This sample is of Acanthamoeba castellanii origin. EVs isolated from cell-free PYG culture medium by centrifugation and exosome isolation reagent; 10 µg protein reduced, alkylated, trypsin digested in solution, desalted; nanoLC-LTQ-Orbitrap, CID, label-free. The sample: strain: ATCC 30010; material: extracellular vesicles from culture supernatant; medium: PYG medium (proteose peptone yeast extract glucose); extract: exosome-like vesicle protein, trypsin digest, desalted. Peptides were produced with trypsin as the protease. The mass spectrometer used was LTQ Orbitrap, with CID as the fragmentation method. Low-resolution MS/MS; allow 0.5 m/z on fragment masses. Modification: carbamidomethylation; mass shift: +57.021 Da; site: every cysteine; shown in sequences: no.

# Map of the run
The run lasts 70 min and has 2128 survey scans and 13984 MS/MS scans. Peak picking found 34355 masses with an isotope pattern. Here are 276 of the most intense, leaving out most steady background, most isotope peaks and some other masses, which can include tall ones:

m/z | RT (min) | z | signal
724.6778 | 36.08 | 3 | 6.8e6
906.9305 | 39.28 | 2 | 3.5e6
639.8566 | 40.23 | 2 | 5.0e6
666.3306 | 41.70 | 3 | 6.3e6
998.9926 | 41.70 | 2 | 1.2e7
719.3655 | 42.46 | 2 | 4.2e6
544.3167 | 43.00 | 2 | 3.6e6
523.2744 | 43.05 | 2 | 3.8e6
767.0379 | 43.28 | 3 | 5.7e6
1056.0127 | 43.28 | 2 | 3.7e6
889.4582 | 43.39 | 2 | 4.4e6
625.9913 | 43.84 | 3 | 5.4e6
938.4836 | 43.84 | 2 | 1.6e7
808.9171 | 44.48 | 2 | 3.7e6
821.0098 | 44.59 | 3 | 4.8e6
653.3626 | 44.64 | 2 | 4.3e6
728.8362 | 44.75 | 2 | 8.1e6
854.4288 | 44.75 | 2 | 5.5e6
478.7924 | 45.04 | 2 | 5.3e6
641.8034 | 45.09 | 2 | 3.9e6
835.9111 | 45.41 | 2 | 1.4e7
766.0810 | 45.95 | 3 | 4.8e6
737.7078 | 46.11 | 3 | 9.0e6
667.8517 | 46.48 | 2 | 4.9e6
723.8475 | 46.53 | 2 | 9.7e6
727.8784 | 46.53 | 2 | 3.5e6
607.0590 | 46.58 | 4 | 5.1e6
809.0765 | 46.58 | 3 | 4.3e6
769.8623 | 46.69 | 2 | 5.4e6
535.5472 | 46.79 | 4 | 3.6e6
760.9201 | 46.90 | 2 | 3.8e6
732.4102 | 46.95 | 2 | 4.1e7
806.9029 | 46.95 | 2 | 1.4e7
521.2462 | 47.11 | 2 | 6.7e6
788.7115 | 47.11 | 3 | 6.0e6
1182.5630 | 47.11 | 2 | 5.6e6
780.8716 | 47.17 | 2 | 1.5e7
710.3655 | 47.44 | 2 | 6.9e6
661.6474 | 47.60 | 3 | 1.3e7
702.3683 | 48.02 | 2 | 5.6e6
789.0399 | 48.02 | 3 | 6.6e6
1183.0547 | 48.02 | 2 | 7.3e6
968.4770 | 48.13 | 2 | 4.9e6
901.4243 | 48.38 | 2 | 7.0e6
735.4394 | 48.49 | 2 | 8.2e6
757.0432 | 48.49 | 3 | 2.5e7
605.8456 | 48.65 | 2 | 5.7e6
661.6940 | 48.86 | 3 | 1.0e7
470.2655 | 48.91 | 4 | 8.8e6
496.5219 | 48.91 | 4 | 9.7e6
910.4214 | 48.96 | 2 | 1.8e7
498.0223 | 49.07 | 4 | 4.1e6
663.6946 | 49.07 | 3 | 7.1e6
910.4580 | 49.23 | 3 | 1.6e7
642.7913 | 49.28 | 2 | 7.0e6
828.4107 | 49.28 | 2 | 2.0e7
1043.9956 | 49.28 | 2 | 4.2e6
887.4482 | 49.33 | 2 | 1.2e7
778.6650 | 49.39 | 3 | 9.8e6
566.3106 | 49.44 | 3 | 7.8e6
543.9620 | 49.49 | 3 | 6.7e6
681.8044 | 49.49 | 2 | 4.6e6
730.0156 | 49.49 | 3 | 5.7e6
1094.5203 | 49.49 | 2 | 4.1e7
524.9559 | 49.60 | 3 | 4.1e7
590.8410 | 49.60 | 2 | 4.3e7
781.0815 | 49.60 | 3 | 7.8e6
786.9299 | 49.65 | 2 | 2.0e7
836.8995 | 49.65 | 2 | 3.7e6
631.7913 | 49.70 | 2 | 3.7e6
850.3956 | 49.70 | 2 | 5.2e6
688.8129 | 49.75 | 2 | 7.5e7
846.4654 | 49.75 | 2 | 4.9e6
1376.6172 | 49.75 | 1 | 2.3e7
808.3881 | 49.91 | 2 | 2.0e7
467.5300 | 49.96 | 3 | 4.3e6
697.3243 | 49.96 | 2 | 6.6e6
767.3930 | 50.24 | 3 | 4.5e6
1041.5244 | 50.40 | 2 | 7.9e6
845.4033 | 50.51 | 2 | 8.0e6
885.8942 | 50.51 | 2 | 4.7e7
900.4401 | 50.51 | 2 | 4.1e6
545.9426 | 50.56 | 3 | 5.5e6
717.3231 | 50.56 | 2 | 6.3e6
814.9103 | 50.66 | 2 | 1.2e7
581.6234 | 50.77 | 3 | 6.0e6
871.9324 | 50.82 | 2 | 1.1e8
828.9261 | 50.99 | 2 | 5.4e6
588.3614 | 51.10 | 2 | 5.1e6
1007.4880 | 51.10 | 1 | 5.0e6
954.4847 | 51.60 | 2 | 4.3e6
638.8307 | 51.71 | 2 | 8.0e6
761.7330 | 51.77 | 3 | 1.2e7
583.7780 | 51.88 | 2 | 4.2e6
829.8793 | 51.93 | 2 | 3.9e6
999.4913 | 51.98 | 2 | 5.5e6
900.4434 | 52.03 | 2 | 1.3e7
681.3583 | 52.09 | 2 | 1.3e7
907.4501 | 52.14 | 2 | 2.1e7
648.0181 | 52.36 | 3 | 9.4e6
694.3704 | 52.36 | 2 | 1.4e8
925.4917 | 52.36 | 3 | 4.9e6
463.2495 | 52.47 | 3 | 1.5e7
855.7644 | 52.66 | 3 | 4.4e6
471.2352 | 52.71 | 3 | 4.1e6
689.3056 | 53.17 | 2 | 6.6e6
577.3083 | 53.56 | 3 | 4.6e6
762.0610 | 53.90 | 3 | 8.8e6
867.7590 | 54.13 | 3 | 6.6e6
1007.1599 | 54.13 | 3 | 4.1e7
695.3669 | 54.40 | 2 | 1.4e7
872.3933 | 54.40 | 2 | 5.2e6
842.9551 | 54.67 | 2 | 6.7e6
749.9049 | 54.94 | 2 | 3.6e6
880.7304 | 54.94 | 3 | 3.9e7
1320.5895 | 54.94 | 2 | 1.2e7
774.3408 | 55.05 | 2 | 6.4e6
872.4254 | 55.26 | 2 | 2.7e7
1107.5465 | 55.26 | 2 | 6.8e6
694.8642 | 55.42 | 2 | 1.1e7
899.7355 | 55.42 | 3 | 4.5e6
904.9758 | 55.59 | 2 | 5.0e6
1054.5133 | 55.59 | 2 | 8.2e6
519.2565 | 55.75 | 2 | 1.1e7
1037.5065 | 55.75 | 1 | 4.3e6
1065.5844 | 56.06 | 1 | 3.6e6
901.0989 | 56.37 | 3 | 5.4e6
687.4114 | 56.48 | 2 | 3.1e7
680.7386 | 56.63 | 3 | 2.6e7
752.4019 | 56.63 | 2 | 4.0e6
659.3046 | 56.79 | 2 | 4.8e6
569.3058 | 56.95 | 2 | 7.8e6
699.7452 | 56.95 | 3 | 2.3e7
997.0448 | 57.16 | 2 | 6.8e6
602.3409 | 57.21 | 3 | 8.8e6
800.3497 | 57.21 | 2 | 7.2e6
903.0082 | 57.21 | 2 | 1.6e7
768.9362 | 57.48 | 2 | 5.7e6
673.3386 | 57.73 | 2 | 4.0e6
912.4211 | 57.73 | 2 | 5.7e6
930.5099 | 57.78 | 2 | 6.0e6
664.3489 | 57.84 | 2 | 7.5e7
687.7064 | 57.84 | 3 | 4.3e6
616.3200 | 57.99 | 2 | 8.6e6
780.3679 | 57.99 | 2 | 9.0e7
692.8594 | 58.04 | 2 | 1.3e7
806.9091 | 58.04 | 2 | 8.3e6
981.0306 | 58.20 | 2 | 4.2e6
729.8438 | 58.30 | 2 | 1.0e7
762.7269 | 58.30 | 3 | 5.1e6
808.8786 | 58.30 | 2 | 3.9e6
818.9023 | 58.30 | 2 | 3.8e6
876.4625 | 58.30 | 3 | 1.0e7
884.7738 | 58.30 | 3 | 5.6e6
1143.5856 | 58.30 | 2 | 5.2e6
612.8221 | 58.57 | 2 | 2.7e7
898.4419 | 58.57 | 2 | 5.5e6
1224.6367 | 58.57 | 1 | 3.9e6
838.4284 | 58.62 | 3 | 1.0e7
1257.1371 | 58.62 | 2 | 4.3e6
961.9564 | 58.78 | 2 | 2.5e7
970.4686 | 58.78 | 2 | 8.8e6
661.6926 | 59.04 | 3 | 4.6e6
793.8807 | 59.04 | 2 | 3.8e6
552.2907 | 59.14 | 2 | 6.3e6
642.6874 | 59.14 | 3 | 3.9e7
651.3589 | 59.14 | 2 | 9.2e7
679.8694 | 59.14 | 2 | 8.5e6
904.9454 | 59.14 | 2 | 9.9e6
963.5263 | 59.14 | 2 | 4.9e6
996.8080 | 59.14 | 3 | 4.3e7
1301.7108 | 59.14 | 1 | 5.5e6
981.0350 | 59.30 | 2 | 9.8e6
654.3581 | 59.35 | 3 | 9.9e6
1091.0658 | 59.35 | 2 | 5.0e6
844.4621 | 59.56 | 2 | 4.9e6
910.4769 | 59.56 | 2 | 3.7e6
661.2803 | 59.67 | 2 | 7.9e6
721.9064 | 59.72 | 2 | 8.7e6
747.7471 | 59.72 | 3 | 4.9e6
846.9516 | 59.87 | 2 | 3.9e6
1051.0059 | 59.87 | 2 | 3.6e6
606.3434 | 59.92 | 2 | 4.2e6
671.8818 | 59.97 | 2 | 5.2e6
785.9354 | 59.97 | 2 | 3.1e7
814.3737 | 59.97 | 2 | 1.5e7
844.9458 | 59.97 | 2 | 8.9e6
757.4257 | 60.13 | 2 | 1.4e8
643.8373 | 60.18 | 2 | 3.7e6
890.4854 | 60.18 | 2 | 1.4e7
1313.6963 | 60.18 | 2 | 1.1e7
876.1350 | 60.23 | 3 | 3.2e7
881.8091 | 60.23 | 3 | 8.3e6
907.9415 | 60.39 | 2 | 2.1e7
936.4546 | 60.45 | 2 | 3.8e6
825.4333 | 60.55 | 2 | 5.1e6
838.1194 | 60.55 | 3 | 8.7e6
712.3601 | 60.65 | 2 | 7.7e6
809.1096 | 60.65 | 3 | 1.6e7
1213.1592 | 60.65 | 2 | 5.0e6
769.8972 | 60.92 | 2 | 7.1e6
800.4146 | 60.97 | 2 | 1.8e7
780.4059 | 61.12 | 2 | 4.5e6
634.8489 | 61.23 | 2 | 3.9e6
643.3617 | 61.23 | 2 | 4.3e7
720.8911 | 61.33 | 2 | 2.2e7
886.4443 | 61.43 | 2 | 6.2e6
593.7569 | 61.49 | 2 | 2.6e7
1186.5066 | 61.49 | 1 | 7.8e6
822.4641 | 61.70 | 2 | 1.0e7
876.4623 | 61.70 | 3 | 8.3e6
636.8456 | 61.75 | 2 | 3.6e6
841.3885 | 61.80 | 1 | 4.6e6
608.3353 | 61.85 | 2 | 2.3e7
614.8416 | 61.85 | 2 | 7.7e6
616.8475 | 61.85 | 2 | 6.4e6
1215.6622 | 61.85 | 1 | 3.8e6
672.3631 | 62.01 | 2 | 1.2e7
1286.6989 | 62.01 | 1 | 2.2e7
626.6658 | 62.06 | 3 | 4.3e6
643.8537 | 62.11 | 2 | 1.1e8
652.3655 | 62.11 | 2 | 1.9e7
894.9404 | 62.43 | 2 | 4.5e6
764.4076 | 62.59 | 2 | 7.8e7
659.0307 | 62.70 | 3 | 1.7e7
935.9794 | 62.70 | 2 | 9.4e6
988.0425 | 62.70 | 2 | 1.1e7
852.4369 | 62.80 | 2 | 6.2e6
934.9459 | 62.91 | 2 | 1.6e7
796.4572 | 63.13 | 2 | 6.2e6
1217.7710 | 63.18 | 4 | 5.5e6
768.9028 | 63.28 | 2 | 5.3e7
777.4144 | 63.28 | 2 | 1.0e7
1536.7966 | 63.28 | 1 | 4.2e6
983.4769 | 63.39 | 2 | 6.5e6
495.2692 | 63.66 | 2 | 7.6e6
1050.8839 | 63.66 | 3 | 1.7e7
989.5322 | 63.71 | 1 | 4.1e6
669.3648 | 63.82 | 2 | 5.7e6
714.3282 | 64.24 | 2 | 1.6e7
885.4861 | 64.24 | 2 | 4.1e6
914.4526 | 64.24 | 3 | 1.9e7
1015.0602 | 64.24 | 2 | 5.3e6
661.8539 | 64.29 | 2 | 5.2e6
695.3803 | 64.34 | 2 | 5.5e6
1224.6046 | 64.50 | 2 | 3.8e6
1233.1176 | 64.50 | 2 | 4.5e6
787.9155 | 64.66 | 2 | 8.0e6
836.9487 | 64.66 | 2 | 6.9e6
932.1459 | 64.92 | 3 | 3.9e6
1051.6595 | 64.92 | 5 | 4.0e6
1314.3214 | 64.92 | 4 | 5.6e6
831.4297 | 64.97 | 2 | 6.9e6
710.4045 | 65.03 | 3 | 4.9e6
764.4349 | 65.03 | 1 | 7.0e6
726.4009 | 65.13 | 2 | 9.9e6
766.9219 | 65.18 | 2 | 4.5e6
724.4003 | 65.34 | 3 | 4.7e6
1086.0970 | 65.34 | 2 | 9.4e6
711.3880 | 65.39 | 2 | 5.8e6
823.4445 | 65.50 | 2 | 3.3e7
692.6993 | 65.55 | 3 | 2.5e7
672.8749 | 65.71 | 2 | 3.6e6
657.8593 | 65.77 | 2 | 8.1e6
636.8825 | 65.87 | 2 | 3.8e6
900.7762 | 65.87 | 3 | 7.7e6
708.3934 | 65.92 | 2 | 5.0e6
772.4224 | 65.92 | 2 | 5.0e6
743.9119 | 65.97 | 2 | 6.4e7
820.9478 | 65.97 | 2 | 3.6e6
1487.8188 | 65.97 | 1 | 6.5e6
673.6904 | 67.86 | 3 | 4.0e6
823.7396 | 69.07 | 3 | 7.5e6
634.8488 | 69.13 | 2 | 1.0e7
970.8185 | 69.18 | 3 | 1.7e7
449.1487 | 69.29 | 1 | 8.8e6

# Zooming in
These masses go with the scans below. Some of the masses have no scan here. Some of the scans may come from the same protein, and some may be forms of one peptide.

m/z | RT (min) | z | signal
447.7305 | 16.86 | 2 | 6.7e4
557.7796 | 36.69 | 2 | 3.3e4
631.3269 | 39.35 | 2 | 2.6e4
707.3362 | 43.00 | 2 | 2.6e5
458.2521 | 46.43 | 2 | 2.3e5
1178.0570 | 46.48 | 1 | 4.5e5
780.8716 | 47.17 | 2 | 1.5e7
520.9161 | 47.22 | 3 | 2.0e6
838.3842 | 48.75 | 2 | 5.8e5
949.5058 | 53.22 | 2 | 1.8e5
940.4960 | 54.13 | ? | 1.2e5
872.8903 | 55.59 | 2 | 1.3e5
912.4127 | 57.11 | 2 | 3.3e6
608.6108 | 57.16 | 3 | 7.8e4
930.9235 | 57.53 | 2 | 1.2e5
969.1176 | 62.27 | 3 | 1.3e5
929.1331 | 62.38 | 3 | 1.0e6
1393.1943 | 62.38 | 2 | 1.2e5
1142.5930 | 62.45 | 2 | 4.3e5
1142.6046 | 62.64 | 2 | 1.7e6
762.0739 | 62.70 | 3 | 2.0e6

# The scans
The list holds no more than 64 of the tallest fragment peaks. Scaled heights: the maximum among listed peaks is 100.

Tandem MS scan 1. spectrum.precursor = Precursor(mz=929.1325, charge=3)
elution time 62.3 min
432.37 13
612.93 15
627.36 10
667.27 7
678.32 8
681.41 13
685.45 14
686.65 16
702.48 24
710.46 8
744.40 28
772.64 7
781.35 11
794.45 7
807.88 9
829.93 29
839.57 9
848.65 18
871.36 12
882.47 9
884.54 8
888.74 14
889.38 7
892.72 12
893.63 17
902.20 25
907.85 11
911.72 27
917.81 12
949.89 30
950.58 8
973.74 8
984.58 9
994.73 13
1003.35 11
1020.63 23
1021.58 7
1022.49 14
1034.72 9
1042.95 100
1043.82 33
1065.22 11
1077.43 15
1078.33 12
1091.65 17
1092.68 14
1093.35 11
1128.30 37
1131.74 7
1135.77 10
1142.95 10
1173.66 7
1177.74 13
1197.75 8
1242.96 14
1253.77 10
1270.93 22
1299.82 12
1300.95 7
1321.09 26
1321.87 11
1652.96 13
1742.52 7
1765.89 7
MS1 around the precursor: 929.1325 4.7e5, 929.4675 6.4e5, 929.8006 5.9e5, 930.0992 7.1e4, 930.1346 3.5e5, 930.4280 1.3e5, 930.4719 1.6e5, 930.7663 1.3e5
Peptide: SNDGQTVWLQLGPQGIAAMDAVTGEVK
Chance of being right: 90%
Labelled peaks:
432.37	y4
685.45	b7-NH3 or y7-H2O
702.48	b7
772.64	y16^2
949.89	y19^2
973.74	a9
984.58	b9-NH3 or b19^2
1020.63	y10
1021.58	y10 13C
1042.95	y20^2
1091.65	y11
1092.68	y11 13C
1142.95	y22^2
1177.74	b23^2
1270.93	b25^2
1299.82	b12
1300.95	b12 13C
1765.89	b17

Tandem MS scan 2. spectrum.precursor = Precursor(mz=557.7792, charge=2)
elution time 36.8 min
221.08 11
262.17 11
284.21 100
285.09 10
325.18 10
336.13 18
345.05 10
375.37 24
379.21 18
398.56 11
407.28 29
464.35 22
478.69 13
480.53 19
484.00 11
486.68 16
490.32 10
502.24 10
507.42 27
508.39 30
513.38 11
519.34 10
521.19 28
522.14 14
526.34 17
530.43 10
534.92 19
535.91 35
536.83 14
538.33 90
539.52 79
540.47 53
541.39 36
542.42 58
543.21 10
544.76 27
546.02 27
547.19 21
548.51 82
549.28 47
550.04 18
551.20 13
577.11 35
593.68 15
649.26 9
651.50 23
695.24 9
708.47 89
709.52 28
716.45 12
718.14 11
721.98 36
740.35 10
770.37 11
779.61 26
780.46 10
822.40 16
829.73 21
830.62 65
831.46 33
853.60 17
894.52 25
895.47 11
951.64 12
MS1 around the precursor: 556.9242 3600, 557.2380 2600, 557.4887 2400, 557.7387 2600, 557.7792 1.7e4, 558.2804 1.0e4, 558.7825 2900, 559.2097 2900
Peptide: YGDAGLYLSR
Chance of being right: 99%
Labelled peaks:
221.08	b2
262.17	y2
336.13	b3
375.37	y3
379.21	a4
407.28	b4
464.35	b5
538.33	y4
548.51	parent-H2O^2
651.50	y5
708.47	y6
709.52	y6 13C
740.35	b7
779.61	y7
780.46	y7 13C
853.60	b8
894.52	y8
895.47	y8 13C
951.64	y9

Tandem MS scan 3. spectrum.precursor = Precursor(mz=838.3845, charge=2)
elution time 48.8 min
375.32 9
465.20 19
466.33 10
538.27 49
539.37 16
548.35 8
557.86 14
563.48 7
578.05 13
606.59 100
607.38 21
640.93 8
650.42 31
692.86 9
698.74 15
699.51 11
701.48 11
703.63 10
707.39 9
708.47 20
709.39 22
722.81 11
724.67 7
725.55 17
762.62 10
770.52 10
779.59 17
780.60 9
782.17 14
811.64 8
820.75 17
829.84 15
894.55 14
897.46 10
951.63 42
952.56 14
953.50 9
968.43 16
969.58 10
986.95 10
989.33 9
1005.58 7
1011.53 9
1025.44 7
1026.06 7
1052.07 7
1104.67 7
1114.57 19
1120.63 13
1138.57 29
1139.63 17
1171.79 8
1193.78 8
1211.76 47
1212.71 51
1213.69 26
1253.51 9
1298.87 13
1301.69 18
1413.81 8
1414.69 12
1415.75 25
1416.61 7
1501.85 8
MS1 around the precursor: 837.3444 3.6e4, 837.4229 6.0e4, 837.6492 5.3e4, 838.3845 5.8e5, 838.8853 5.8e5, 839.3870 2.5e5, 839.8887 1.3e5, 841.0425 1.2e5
Against scan 2, the neutral mass is about 561.21 Da heavier. Recurring here: scan 2's y3, y4, y6, y7, y8 and y9. Moved by the same mass: scan 2's b3 to 897.46 (b8 here), b4 to 968.43 (b9 here), b5 to 1025.44 (b10 here), b7 to 1301.69 (b12 here), b8 to 1414.69 (b13 here).
Peptide: DFDSPYGDAGLYLSR
Chance of being right: 99%
Labelled peaks:
375.32	y3
465.20	b4
538.27	y4
539.37	y4 13C
557.86	y10^2
606.59	y11^2
640.93	y12-H2O^2
707.39	b6-H2O or y13^2
708.47	y6
725.55	b6
779.59	y7
780.60	y7 13C
894.55	y8
897.46	b8
951.63	y9
952.56	y9 13C
968.43	b9
969.58	b9 13C
1025.44	b10
1114.57	y10
1120.63	b11-H2O
1138.57	b11
1139.63	b11 13C
1193.78	y11-H2O
1211.76	y11
1298.87	y12
1301.69	b12
1413.81	y13
1414.69	b13
1501.85	b14

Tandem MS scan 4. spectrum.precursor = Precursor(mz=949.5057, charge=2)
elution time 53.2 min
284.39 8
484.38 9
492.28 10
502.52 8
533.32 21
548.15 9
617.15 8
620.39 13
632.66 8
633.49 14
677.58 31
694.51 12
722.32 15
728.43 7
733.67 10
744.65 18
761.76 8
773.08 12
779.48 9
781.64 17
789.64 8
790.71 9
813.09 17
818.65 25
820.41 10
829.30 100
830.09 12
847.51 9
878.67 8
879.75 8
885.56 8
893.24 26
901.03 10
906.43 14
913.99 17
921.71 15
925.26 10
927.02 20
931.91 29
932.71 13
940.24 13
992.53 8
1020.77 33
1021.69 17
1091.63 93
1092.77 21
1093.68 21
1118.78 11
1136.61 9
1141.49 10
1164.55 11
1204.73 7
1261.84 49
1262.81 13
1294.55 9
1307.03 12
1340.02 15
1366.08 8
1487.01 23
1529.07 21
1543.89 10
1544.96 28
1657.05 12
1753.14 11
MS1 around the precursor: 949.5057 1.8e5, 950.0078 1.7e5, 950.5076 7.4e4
Against scan 1, this peptide measures about 887.38 Da lighter. Recurring here: that scan's y10 and y11. Shifted by that mass: scan 1's b17 to 878.67 (b9 here).
Peptide: LQLGPQGIAAMDAVTGEVK
Chance of being right: 99%
Labelled peaks:
492.28	b5-NH3
533.32	y5
620.39	b6-NH3
632.66	y6
677.58	b7-NH3
694.51	b7
789.64	b8-H2O
790.71	b8-NH3
818.65	y8
829.30	y17^2
878.67	b9
893.24	y18^2
921.71	a10
1020.77	y10
1021.69	y10 13C
1091.63	y11
1092.77	y11 13C
1204.73	y12
1261.84	y13
1262.81	y13 13C
1366.08	b14
1487.01	y15
1543.89	y16
1657.05	y17

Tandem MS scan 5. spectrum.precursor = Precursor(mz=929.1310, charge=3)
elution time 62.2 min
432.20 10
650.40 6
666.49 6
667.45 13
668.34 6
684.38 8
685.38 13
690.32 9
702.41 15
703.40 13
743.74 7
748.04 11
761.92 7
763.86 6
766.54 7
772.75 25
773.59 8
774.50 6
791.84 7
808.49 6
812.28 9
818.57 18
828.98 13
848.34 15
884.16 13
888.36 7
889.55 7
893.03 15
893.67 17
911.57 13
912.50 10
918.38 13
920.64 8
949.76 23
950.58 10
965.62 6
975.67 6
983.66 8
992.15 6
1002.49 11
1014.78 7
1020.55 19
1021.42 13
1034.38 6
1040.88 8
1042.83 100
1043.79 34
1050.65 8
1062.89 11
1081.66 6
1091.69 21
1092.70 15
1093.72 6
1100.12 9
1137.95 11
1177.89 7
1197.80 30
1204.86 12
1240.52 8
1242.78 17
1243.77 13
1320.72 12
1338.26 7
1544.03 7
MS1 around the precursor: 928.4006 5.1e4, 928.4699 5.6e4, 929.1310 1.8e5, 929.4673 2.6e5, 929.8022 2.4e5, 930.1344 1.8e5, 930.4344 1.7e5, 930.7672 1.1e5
Same precursor as scan 1 and at about the same time. Recurring here: that scan's b7, b23^2, y4, y10, y11, y16^2 and y20^2.
Peptide: SNDGQTVWLQLGPQGIAAMDAVTGEVK
Chance of being right: 99%
Labelled peaks:
432.20	y4
684.38	b7-H2O
685.38	b7-NH3 or y7-H2O
702.41	b7
772.75	y16^2
791.84	b15^2
818.57	y8
828.98	y17^2
848.34	b16^2
888.36	b8
893.03	y18^2
949.76	y19^2 or y9
975.67	b19-H2O^2
983.66	b9-H2O
1020.55	y10
1021.42	y10 13C
1042.83	y20^2
1091.69	y11
1092.70	y11 13C
1177.89	b23^2
1204.86	y12
1242.78	b11
1243.77	b11 13C
1544.03	y16

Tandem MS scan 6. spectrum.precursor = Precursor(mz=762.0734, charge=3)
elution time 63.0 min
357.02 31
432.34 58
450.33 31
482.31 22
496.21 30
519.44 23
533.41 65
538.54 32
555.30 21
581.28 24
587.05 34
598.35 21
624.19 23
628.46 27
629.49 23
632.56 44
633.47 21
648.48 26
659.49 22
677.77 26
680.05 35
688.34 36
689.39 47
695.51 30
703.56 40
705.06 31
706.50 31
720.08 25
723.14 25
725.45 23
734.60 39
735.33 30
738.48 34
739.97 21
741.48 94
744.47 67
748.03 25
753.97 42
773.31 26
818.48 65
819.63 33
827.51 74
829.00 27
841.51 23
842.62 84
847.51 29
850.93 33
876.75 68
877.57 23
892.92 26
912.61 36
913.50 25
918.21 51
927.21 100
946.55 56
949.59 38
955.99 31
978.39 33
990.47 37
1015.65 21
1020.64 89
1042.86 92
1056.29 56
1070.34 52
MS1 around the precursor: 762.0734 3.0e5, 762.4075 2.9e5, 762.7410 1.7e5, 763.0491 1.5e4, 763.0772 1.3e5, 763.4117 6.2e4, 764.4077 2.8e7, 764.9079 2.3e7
Against scan 4, this peptide measures about 386.20 Da heavier. The peaks in common include that scan's y5, y6, y8, y10, y17^2 and y18^2.
Peptide: TVWLQLGPQGIAAMDAVTGEVK
Chance of being right: 99%
Labelled peaks:
432.34	y4
482.31	b4-H2O
533.41	y5
624.19	b12-H2O^2
628.46	b5
632.56	y6
633.47	y6 13C
659.49	b13-H2O^2
695.51	y14^2
703.56	y7
741.48	b6
818.48	y8
819.63	y8 13C
829.00	y17^2
876.75	b17^2
892.92	y18^2
927.21	b18^2
949.59	y9
1020.64	y10
1042.86	y20^2

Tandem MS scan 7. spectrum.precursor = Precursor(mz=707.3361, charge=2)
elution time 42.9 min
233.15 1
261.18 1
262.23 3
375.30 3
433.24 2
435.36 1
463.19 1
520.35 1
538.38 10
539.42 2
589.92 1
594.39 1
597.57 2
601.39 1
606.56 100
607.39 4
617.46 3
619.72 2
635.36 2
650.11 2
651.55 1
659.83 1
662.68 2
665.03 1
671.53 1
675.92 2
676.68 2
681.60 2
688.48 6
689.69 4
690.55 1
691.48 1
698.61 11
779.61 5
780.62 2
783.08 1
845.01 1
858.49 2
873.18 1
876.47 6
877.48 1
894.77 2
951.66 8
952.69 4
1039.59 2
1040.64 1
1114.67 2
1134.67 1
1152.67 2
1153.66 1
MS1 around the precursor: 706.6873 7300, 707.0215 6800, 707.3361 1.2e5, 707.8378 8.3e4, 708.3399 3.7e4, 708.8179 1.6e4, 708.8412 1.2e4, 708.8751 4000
Compared with scan 3, this peptide measures about 262.10 Da lighter. The peaks in common include scan 3's y3, y4, y7, y8, y9 and y11^2. Shifted by that mass: that scan's b11 to 876.47 (b9 here), b12 to 1039.59 (b10 here), b13 to 1152.67 (b11 here).
Peptide: DSPYGDAGLYLSR
Chance of being right: 99%
Labelled peaks:
262.23	y2
375.30	y3
538.38	y4
539.42	y4 13C
606.56	y11^2
617.46	b6-H2O
688.48	b7-H2O
698.61	parent-H2O^2
779.61	y7
780.62	y7 13C
858.49	b9-H2O
876.47	b9
877.48	b9 13C
894.77	y8
951.66	y9
952.69	y9 13C
1039.59	b10
1040.64	b10 13C
1152.67	b11
1153.66	b11 13C

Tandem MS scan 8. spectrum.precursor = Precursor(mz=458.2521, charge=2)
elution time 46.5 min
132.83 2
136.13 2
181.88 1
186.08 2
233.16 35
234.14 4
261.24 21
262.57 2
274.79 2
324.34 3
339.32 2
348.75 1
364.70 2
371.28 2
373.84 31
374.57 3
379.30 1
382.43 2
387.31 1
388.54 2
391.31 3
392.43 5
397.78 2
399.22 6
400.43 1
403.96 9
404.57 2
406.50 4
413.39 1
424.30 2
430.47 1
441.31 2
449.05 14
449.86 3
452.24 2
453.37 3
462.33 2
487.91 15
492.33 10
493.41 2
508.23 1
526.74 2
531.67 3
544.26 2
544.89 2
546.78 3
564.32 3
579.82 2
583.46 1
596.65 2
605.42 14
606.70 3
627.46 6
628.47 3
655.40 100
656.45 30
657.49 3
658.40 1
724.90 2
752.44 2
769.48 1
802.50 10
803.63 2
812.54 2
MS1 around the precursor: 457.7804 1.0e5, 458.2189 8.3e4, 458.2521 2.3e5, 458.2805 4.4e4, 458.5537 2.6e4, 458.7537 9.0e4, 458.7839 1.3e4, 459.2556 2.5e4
Peptide: LFYTFPK
Chance of being right: 70%
Labelled peaks:
233.16	a2
261.24	b2
391.31	y3
424.30	b3
449.05	parent-H2O^2
492.33	y4
493.41	y4 13C
655.40	y5
656.45	y5 13C
802.50	y6
803.63	y6 13C

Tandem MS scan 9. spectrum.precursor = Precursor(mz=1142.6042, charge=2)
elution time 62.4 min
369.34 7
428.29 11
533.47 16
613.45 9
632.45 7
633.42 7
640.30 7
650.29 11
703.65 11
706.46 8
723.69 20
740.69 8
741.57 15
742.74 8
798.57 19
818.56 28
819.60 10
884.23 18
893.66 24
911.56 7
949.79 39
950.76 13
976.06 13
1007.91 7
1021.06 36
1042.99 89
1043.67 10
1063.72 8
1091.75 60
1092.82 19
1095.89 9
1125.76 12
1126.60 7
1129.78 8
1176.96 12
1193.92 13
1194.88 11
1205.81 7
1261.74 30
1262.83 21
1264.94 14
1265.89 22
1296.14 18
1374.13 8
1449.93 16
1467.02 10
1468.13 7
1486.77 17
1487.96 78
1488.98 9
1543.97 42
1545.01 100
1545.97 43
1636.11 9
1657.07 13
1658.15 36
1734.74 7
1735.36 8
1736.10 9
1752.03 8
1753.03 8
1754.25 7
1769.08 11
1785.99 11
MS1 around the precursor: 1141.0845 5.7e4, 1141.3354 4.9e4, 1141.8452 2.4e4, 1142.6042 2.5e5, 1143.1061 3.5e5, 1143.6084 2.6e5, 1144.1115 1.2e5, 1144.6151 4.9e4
The same neutral mass as scan 6, in a different charge state. Recurring here: scan 6's b6, y5, y6, y7, y8 and y20^2.
Peptide: TVWLQLGPQGIAAMDAVTGEVK
Chance of being right: 99%
Labelled peaks:
369.34	b3-H2O
533.47	y5
632.45	y6
703.65	y7
723.69	b6-H2O
741.57	b6
742.74	b6 13C
798.57	b7
818.56	y8
819.60	y8 13C
884.23	y18-H2O^2
949.79	y9 or y19^2
1042.99	y20^2
1063.72	b10-NH3
1091.75	y11
1092.82	y11 13C
1193.92	b11
1194.88	b11 13C
1261.74	y13
1262.83	y13 13C
1264.94	b12
1449.93	b14-NH3
1467.02	b14
1468.13	b14 13C
1486.77	y15
1543.97	y16
1636.11	b16-NH3
1657.07	y17
1752.03	b17
1753.03	b17 13C

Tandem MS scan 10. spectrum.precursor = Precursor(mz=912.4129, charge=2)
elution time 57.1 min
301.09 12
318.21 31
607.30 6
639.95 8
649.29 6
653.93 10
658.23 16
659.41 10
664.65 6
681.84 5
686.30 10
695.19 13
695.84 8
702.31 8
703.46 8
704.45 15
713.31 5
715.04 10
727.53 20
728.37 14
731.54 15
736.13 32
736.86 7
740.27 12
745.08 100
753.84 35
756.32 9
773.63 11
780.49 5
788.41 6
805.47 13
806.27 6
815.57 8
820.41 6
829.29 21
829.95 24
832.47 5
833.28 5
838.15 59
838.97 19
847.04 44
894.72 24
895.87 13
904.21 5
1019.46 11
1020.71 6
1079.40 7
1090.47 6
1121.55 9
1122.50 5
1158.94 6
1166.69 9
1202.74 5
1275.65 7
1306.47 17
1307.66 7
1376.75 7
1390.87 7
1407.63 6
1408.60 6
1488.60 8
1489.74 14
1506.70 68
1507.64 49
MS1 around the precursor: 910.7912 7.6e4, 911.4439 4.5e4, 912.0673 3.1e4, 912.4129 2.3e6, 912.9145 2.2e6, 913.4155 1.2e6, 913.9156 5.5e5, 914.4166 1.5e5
Peptide: CHNFVFSNDGQTVWL
Chance of being right: 99%
Labelled peaks:
318.21	y2
653.93	b11^2
658.23	b5
686.30	y6-NH3
704.45	b12^2
753.84	b13^2
788.41	b6-NH3
805.47	b6
832.47	y14^2
847.04	b14^2
1019.46	y9
1121.55	b9
1122.50	b9 13C
1166.69	y10
1306.47	b11
1307.66	b11 13C
1407.63	b12
1408.60	b12 13C
1488.60	b13-H2O
1489.74	b13-NH3
1506.70	b13
1507.64	b13 13C

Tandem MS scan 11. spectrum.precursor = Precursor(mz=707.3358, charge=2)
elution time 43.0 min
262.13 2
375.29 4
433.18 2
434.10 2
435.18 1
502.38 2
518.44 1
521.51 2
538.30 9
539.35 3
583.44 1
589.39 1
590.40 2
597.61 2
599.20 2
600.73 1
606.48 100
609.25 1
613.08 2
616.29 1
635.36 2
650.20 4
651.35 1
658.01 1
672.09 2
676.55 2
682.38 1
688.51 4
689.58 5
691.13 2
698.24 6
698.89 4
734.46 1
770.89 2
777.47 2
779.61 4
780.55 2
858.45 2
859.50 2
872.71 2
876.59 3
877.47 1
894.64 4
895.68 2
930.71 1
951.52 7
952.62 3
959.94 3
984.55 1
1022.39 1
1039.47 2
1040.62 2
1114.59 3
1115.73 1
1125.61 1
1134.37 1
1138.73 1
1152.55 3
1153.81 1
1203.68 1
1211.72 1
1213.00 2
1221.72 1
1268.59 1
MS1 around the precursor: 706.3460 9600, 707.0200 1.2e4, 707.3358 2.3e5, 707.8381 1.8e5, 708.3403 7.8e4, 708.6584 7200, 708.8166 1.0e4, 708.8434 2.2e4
The same precursor as scan 7 and at about the same time. The peaks in common include that scan's b10, b11, y3, y4, y7, y8, y9 and y11^2.
Peptide: DSPYGDAGLYLSR
Chance of being right: 99%
Labelled peaks:
375.29	y3
538.30	y4
539.35	y4 13C
606.48	y11^2
779.61	y7
780.55	y7 13C
858.45	b9-H2O
894.64	y8
895.68	y8 13C
951.52	y9
952.62	y9 13C
1039.47	b10
1114.59	y10
1115.73	y10 13C
1152.55	b11

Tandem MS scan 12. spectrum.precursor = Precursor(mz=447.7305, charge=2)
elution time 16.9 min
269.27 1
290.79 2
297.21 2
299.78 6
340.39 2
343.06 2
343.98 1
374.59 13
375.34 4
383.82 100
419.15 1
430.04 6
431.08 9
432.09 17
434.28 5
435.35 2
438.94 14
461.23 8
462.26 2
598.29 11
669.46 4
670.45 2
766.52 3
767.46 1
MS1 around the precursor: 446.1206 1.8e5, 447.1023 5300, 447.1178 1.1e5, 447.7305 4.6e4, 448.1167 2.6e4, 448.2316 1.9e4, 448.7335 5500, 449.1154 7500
Peptide: GAPAHSAQR
Chance of being right: 99%
Labelled peaks:
299.78	y5^2
374.59	y3 or y7-H2O^2
383.82	y7^2
434.28	b5
435.35	b5 13C
438.94	parent-H2O^2
461.23	y4
462.26	y4 13C
598.29	y5
669.46	y6
670.45	y6 13C
766.52	y7
767.46	y7 13C

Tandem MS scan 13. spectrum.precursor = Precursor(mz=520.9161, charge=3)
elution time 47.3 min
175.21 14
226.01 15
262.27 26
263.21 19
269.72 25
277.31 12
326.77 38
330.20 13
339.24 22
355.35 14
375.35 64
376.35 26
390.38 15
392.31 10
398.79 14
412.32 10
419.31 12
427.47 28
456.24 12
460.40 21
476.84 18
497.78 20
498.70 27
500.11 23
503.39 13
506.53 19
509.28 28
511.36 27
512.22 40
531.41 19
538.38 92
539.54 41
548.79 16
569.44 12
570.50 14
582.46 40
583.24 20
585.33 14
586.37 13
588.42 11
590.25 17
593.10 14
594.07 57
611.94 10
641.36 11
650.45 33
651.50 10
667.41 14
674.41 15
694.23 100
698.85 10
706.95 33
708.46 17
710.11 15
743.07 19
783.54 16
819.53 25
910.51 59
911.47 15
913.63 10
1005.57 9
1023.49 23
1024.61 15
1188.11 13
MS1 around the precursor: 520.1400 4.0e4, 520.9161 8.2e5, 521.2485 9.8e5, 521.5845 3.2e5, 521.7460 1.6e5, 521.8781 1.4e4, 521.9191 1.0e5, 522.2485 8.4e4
Against scan 3, this peptide measures about 115.03 Da lighter. Shared peaks include scan 3's y3, y4 and y6. Moved by the same mass: scan 3's b10 to 910.51 (b9 here), b11 to 1023.49 (b10 here).
Peptide: FDSPYGDAGLYLSR
Chance of being right: 99%
Labelled peaks:
175.21	y1
262.27	y2
269.72	y4^2
375.35	y3
390.38	y7^2
419.31	a4
427.47	b8^2
503.39	b10-H2O^2
512.22	b10^2
538.38	y4
539.54	y4 13C
594.07	b11^2
651.50	y5
667.41	b6
694.23	b13^2
708.46	y6
910.51	b9
911.47	b9 13C
1005.57	b10-H2O
1023.49	b10
1024.61	b10 13C

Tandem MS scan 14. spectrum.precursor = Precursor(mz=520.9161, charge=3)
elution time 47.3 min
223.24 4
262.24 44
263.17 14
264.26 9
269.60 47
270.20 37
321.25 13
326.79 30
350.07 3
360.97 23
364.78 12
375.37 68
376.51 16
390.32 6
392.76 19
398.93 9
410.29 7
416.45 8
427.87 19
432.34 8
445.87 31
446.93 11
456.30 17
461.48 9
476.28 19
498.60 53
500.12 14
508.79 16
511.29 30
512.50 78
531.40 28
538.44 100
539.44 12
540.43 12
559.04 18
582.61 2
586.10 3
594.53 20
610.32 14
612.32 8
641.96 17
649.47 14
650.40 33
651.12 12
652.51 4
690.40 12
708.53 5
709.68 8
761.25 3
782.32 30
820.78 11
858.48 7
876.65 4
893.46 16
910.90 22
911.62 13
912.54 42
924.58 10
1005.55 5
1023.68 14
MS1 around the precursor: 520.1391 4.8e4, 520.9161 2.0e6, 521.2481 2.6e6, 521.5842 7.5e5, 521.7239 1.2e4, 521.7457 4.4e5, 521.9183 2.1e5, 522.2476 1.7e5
Same precursor as scan 13 and at about the same time. The peaks in common include that scan's b10, b10^2, y2, y3, y4, y4^2, y6 and y7^2.
Peptide: FDSPYGDAGLYLSR
Chance of being right: 99%
Labelled peaks:
262.24	y2
269.60	y4^2
350.07	b3
375.37	y3
376.51	y3 13C
390.32	y7^2
476.28	y9^2
512.50	b10^2
538.44	y4
539.44	y4 13C
610.32	b5
690.40	y6-H2O
708.53	y6
782.32	b7
876.65	y8-H2O
1005.55	b10-H2O
1023.68	b10

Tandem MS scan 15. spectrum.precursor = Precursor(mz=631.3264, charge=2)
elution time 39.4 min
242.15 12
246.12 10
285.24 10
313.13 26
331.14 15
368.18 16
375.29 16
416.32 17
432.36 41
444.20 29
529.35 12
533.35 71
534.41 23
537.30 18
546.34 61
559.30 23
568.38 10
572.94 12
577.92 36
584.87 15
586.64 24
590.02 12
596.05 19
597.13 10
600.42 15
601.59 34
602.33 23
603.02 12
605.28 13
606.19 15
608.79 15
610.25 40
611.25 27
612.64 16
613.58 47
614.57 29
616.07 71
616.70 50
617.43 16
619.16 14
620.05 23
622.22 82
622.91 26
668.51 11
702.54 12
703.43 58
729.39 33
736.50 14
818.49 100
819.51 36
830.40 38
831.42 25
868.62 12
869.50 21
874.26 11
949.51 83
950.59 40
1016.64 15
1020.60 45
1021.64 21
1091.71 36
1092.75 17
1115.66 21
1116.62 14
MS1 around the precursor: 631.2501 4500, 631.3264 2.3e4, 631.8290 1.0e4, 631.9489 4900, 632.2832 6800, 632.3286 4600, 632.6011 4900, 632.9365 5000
Against scan 4, the neutral mass is about 636.36 Da lighter. Shared peaks include that scan's y5, y8, y10 and y11. Moved by the same mass: that scan's b9 to 242.15 (b3 here), b14 to 729.39 (b8 here).
Peptide: GIAAMDAVTGEVK
Chance of being right: 99%
Labelled peaks:
242.15	b3
246.12	y2
285.24	a4
313.13	b4
375.29	y3
416.32	a5
432.36	y4
444.20	b5
533.35	y5
534.41	y5 13C
546.34	y11^2
559.30	b6
603.02	y12^2
622.22	parent-H2O^2
703.43	y7
729.39	b8
818.49	y8
819.51	y8 13C
830.40	b9
831.42	b9 13C
869.50	b10-H2O
949.51	y9
950.59	y9 13C
1016.64	b11
1020.60	y10
1021.64	y10 13C
1091.71	y11
1092.75	y11 13C
1115.66	b12
1116.62	b12 13C

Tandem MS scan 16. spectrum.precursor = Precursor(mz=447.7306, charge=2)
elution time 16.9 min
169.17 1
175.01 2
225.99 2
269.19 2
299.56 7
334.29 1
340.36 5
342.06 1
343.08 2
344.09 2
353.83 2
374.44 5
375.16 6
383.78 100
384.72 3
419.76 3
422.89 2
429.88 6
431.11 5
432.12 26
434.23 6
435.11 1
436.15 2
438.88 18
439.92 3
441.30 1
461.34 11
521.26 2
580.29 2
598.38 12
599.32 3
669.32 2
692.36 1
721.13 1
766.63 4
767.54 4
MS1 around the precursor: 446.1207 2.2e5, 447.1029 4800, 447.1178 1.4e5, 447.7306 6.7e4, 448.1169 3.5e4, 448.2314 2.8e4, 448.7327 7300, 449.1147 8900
The same precursor as scan 12 and at about the same time. The peaks in common include that scan's b5, y4, y5, y7 and y7^2.
Peptide: GAPAHSAQR
Chance of being right: 99%
Labelled peaks:
374.44	y3
383.78	y7^2
434.23	b5
435.11	b5 13C
438.88	parent-H2O^2
461.34	y4
521.26	b6
598.38	y5
599.32	y5 13C
766.63	y7

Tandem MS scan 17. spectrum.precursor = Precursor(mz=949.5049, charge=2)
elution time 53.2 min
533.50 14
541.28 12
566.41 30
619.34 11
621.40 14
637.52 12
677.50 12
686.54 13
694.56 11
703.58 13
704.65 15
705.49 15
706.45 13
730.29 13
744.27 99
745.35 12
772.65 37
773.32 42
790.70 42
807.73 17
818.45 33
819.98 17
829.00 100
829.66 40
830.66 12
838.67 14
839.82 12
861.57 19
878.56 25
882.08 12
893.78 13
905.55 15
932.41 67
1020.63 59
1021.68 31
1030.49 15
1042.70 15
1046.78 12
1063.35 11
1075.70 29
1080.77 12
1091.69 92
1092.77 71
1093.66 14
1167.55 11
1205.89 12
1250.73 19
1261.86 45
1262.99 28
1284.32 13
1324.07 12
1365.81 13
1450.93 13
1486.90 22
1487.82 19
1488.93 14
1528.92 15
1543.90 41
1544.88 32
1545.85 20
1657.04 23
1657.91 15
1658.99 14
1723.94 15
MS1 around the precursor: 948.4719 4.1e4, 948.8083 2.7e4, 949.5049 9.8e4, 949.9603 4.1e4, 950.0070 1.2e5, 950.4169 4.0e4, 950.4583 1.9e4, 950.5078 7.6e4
The same precursor as scan 4 and at about the same time. Recurring here: that scan's y8, y10, y11, y13, y15, y16, y17 and y17^2.
Peptide: LQLGPQGIAAMDAVTGEVK
Chance of being right: 99%
Labelled peaks:
533.50	y5
637.52	b6
677.50	b7-NH3
686.54	y7-NH3 or y14-H2O^2
694.56	b7
703.58	y7
744.27	y15^2
772.65	y16^2
807.73	b8
818.45	y8
829.00	y17^2
861.57	b9-NH3
878.56	b9
1020.63	y10
1021.68	y10 13C
1080.77	b11
1091.69	y11
1092.77	y11 13C
1261.86	y13
1262.99	y13 13C
1365.81	b14
1486.90	y15
1487.82	y15 13C
1543.90	y16
1544.88	y16 13C
1657.04	y17
1657.91	y17 13C

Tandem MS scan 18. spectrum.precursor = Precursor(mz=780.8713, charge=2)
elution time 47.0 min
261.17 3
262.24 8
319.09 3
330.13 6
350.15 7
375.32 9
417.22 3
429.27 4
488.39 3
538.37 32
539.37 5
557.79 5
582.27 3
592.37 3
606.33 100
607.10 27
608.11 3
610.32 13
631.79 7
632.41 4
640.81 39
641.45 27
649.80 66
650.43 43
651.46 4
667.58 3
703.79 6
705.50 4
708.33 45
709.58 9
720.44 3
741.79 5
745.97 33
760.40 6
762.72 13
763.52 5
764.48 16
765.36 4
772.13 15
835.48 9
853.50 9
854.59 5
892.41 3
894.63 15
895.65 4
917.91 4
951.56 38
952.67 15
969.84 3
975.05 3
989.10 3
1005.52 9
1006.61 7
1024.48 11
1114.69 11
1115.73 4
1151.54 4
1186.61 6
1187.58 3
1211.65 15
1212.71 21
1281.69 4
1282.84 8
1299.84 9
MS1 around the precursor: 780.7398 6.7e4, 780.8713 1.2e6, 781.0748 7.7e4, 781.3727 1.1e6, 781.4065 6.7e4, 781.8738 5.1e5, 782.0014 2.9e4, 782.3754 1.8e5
Same neutral mass as scan 13, in a different charge state and at about the same time. Shared peaks include that scan's y2, y3, y4, y5 and y6.
Peptide: FDSPYGDAGLYLSR
Chance of being right: 99%
Labelled peaks:
262.24	y2
350.15	b3
375.32	y3
429.27	b4-H2O
538.37	y4
539.37	y4 13C
582.27	a5
592.37	b5-H2O
606.33	y11^2
610.32	b5
649.80	y12^2
651.46	y5
708.33	y6
764.48	b7-H2O
772.13	parent-H2O^2
835.48	b8-H2O
853.50	b8
854.59	b8 13C
892.41	b9-H2O
894.63	y8
895.65	y8 13C
951.56	y9
952.67	y9 13C
1005.52	b10-H2O
1006.61	b10-H2O 13C
1114.69	y10
1115.73	y10 13C
1186.61	b11
1187.58	b11 13C
1211.65	y11
1299.84	b12

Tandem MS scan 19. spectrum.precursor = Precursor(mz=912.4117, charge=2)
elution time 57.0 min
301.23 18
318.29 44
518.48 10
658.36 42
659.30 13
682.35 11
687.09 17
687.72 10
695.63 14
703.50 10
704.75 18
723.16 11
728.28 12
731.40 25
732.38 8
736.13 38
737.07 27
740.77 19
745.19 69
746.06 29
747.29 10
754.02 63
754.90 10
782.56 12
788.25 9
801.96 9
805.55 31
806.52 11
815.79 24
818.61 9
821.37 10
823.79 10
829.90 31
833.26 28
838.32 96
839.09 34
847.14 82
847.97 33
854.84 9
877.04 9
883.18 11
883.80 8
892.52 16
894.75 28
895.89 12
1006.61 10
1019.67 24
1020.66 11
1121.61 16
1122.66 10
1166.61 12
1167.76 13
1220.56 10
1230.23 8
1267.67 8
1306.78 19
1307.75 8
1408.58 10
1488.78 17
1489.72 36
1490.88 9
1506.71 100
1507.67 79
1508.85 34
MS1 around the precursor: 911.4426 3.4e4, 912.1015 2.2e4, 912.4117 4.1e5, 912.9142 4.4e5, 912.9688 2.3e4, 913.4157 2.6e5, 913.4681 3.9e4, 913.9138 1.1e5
Same precursor as scan 10 and at about the same time. Shared peaks include that scan's b9, b11, b13, b13^2, b14^2, y2, y9 and y10.
Peptide: CHNFVFSNDGQTVWL
Chance of being right: 99%
Labelled peaks:
318.29	y2
518.48	y4
658.36	b5
659.30	b5 13C
703.50	y6
754.02	b13^2
788.25	b6-NH3
805.55	b6
806.52	b6 13C
818.61	y7
847.14	b14^2
892.52	b7
1006.61	b8
1019.67	y9
1020.66	y9 13C
1121.61	b9
1122.66	b9 13C
1166.61	y10
1306.78	b11
1307.75	b11 13C
1488.78	b13-H2O
1489.72	b13-NH3
1490.88	b13-NH3 13C
1506.71	b13
1507.67	b13 13C

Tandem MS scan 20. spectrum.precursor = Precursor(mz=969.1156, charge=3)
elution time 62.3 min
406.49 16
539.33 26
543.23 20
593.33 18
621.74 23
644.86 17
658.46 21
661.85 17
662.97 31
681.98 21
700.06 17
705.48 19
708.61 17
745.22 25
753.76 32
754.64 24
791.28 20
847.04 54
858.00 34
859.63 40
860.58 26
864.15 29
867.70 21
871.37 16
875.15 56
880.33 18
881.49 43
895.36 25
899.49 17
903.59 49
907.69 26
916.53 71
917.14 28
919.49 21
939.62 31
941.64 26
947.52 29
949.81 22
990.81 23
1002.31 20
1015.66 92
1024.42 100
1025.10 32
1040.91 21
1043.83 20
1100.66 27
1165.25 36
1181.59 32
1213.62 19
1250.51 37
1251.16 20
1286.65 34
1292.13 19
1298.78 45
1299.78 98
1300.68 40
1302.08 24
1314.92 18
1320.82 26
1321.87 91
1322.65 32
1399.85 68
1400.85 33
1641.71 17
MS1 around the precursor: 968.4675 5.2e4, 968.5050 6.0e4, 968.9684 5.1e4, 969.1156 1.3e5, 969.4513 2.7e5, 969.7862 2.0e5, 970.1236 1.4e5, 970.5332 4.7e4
Against scan 10, the neutral mass is about 1081.51 Da heavier. Shared peaks include scan 10's b5, b13^2 and b14^2. Moved by the same mass: scan 10's y2 to 1399.85 (y13 here).
Peptide: CHNFVFSNDGQTVWLQLGPQGIAAMD
Chance of being right: 90%
Labelled peaks:
658.46	b5
705.48	y7
753.76	b13^2
847.04	b14^2
859.63	y9
860.58	y9 13C
903.59	b15^2
1024.42	b17^2
1043.83	b18-H2O^2 or b18-NH3^2
1100.66	y11
1165.25	b20^2
1213.62	y12
1250.51	b22^2
1399.85	y13
1400.85	y13 13C

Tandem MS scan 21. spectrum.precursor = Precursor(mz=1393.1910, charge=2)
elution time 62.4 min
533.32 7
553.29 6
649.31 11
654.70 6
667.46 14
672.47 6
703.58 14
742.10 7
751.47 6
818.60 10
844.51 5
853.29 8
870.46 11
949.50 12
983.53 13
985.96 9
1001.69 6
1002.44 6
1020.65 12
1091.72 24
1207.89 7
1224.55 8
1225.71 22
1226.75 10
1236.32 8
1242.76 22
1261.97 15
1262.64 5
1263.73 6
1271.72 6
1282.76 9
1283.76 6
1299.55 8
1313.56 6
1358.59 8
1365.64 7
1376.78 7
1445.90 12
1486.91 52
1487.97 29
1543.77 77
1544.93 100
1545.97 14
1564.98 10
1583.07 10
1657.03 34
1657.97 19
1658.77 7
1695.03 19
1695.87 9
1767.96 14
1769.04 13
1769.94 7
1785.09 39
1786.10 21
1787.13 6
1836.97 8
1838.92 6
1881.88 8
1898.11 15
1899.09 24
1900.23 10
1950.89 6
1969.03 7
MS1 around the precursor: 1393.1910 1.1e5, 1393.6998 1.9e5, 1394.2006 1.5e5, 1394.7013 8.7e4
The same neutral mass as scan 5, in a different charge state and at about the same time. The peaks in common include that scan's b11, y8, y10, y11 and y16.
Peptide: SNDGQTVWLQLGPQGIAAMDAVTGEVK
Chance of being right: 90%
Labelled peaks:
533.32	y5
703.58	y7
818.60	y8
870.46	b8-H2O
949.50	y9
983.53	b9-H2O
1001.69	b9
1020.65	y10
1091.72	y11
1225.71	b11-NH3
1226.75	b11-NH3 13C
1242.76	b11
1261.97	y13
1271.72	a12
1282.76	b12-NH3
1283.76	b12-NH3 13C
1486.91	y15
1487.97	y15 13C
1543.77	y16
1564.98	b15-NH3
1657.03	y17
1657.97	y17 13C
1695.03	b16
1695.87	b16 13C
1767.96	y18-NH3
1769.04	y18-NH3 13C
1785.09	y18
1786.10	y18 13C
1836.97	b18
1898.11	y19

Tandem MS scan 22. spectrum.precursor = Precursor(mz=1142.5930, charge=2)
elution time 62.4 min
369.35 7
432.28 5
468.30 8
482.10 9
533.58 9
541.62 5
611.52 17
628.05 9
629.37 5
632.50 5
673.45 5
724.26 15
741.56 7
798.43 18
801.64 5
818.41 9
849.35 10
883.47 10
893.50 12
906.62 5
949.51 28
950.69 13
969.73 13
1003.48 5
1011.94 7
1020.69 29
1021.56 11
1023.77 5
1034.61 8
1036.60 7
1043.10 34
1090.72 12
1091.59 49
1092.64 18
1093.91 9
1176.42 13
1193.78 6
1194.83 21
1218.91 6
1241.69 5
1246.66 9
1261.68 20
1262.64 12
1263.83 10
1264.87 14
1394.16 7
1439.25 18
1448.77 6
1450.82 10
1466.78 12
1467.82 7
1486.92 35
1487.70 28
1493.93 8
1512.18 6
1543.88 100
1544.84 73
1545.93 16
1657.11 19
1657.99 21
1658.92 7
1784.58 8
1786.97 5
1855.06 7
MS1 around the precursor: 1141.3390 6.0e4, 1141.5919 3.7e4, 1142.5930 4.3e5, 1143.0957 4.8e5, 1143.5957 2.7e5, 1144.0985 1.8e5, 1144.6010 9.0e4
Same precursor as scan 9 and at about the same time. The peaks in common include scan 9's y5, y6, y8, y11, y13, y15, y16 and y17.
Peptide: TVWLQLGPQGIAAMDAVTGEVK
Chance of being right: 90%
Labelled peaks:
369.35	b3-H2O
432.28	y4
533.58	y5
611.52	b5-NH3
632.50	y6
741.56	b6
798.43	b7
801.64	y8-NH3
818.41	y8
949.51	y9
950.69	y9 13C
1003.48	y10-NH3
1020.69	y10
1021.56	y10 13C
1023.77	b9
1091.59	y11
1092.64	y11 13C
1193.78	b11
1246.66	b12-H2O
1261.68	y13
1262.64	y13 13C
1264.87	b12
1448.77	b14-H2O
1466.78	b14
1467.82	b14 13C
1486.92	y15
1543.88	y16
1544.84	y16 13C
1657.11	y17
1657.99	y17 13C

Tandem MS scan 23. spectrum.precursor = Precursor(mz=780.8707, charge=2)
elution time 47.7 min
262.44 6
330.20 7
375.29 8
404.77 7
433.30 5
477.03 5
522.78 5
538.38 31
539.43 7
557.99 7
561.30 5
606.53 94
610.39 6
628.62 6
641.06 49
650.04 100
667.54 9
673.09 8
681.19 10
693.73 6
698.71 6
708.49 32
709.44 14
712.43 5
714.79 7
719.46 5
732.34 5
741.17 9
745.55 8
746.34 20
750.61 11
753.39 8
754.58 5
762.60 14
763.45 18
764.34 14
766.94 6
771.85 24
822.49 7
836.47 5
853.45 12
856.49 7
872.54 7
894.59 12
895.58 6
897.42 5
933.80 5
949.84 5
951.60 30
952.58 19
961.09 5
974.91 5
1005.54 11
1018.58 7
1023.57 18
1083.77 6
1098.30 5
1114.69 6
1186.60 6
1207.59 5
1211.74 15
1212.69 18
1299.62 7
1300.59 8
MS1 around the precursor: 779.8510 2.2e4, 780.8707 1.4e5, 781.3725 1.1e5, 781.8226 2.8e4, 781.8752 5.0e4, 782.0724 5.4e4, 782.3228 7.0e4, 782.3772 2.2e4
The same neutral mass as scan 13, in a different charge state and at about the same time. Shared peaks include scan 13's b6, b10, y3, y4 and y6.
Peptide: FDSPYGDAGLYLSR
Chance of being right: 99%
Labelled peaks:
375.29	y3
538.38	y4
539.43	y4 13C
557.99	y10^2
606.53	y11^2
610.39	b5
641.06	y12-H2O^2
650.04	y12^2
667.54	b6
708.49	y6
709.44	y6 13C
762.60	y7-NH3
771.85	parent-H2O^2
853.45	b8
894.59	y8
895.58	y8 13C
951.60	y9
952.58	y9 13C
1005.54	b10-H2O
1023.57	b10
1114.69	y10
1186.60	b11
1211.74	y11
1299.62	b12

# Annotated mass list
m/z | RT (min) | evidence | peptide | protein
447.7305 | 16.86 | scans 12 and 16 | GAPAHSAQR | Leucine-binding protein domain-containing protein (L8H749)
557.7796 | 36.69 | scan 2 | YGDAGLYLSR | Leucine-binding protein domain-containing protein (L8H749)
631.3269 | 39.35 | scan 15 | GIAAMDAVTGEVK | Leucine-binding protein domain-containing protein (L8H749)
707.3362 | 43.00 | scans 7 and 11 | DSPYGDAGLYLSR | Leucine-binding protein domain-containing protein (L8H749)
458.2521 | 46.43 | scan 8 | LFYTFPK (uncertain) | Leucine-binding protein domain-containing protein (L8H749), if the peptide is right
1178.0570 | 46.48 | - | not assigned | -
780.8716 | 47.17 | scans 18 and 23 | FDSPYGDAGLYLSR | Leucine-binding protein domain-containing protein (L8H749)
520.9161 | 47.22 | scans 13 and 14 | FDSPYGDAGLYLSR | Leucine-binding protein domain-containing protein (L8H749)
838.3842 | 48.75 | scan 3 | DFDSPYGDAGLYLSR | Leucine-binding protein domain-containing protein (L8H749)
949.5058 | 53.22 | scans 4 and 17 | LQLGPQGIAAMDAVTGEVK | Leucine-binding protein domain-containing protein (L8H749)
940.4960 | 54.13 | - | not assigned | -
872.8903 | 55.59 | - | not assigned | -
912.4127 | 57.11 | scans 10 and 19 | CHNFVFSNDGQTVWL | Leucine-binding protein domain-containing protein (L8H749)
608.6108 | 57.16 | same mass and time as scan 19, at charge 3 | CHNFVFSNDGQTVWL | Leucine-binding protein domain-containing protein (L8H749)
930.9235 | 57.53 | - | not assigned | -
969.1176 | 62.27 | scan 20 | CHNFVFSNDGQTVWLQLGPQGIAAMD | Leucine-binding protein domain-containing protein (L8H749)
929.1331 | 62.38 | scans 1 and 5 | SNDGQTVWLQLGPQGIAAMDAVTGEVK | Leucine-binding protein domain-containing protein (L8H749)
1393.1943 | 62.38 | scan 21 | SNDGQTVWLQLGPQGIAAMDAVTGEVK | Leucine-binding protein domain-containing protein (L8H749)
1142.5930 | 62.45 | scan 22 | TVWLQLGPQGIAAMDAVTGEVK | Leucine-binding protein domain-containing protein (L8H749)
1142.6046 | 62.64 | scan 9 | TVWLQLGPQGIAAMDAVTGEVK | Leucine-binding protein domain-containing protein (L8H749)
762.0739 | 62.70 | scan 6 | TVWLQLGPQGIAAMDAVTGEVK | Leucine-binding protein domain-containing protein (L8H749)

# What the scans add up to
- Scans 1, 2, 3, 4, 5, 6, 7, 9, 10, 11, 12, 13, 14, 15, 16, 17, 18, 19, 20, 21, 22 and 23: 11 peptides of Leucine-binding protein domain-containing protein (ACA1_279470, L8H749). These scans cover residues 80-94, 112-120 and 176-208 of its 586 residues. Scan 8 may belong here too.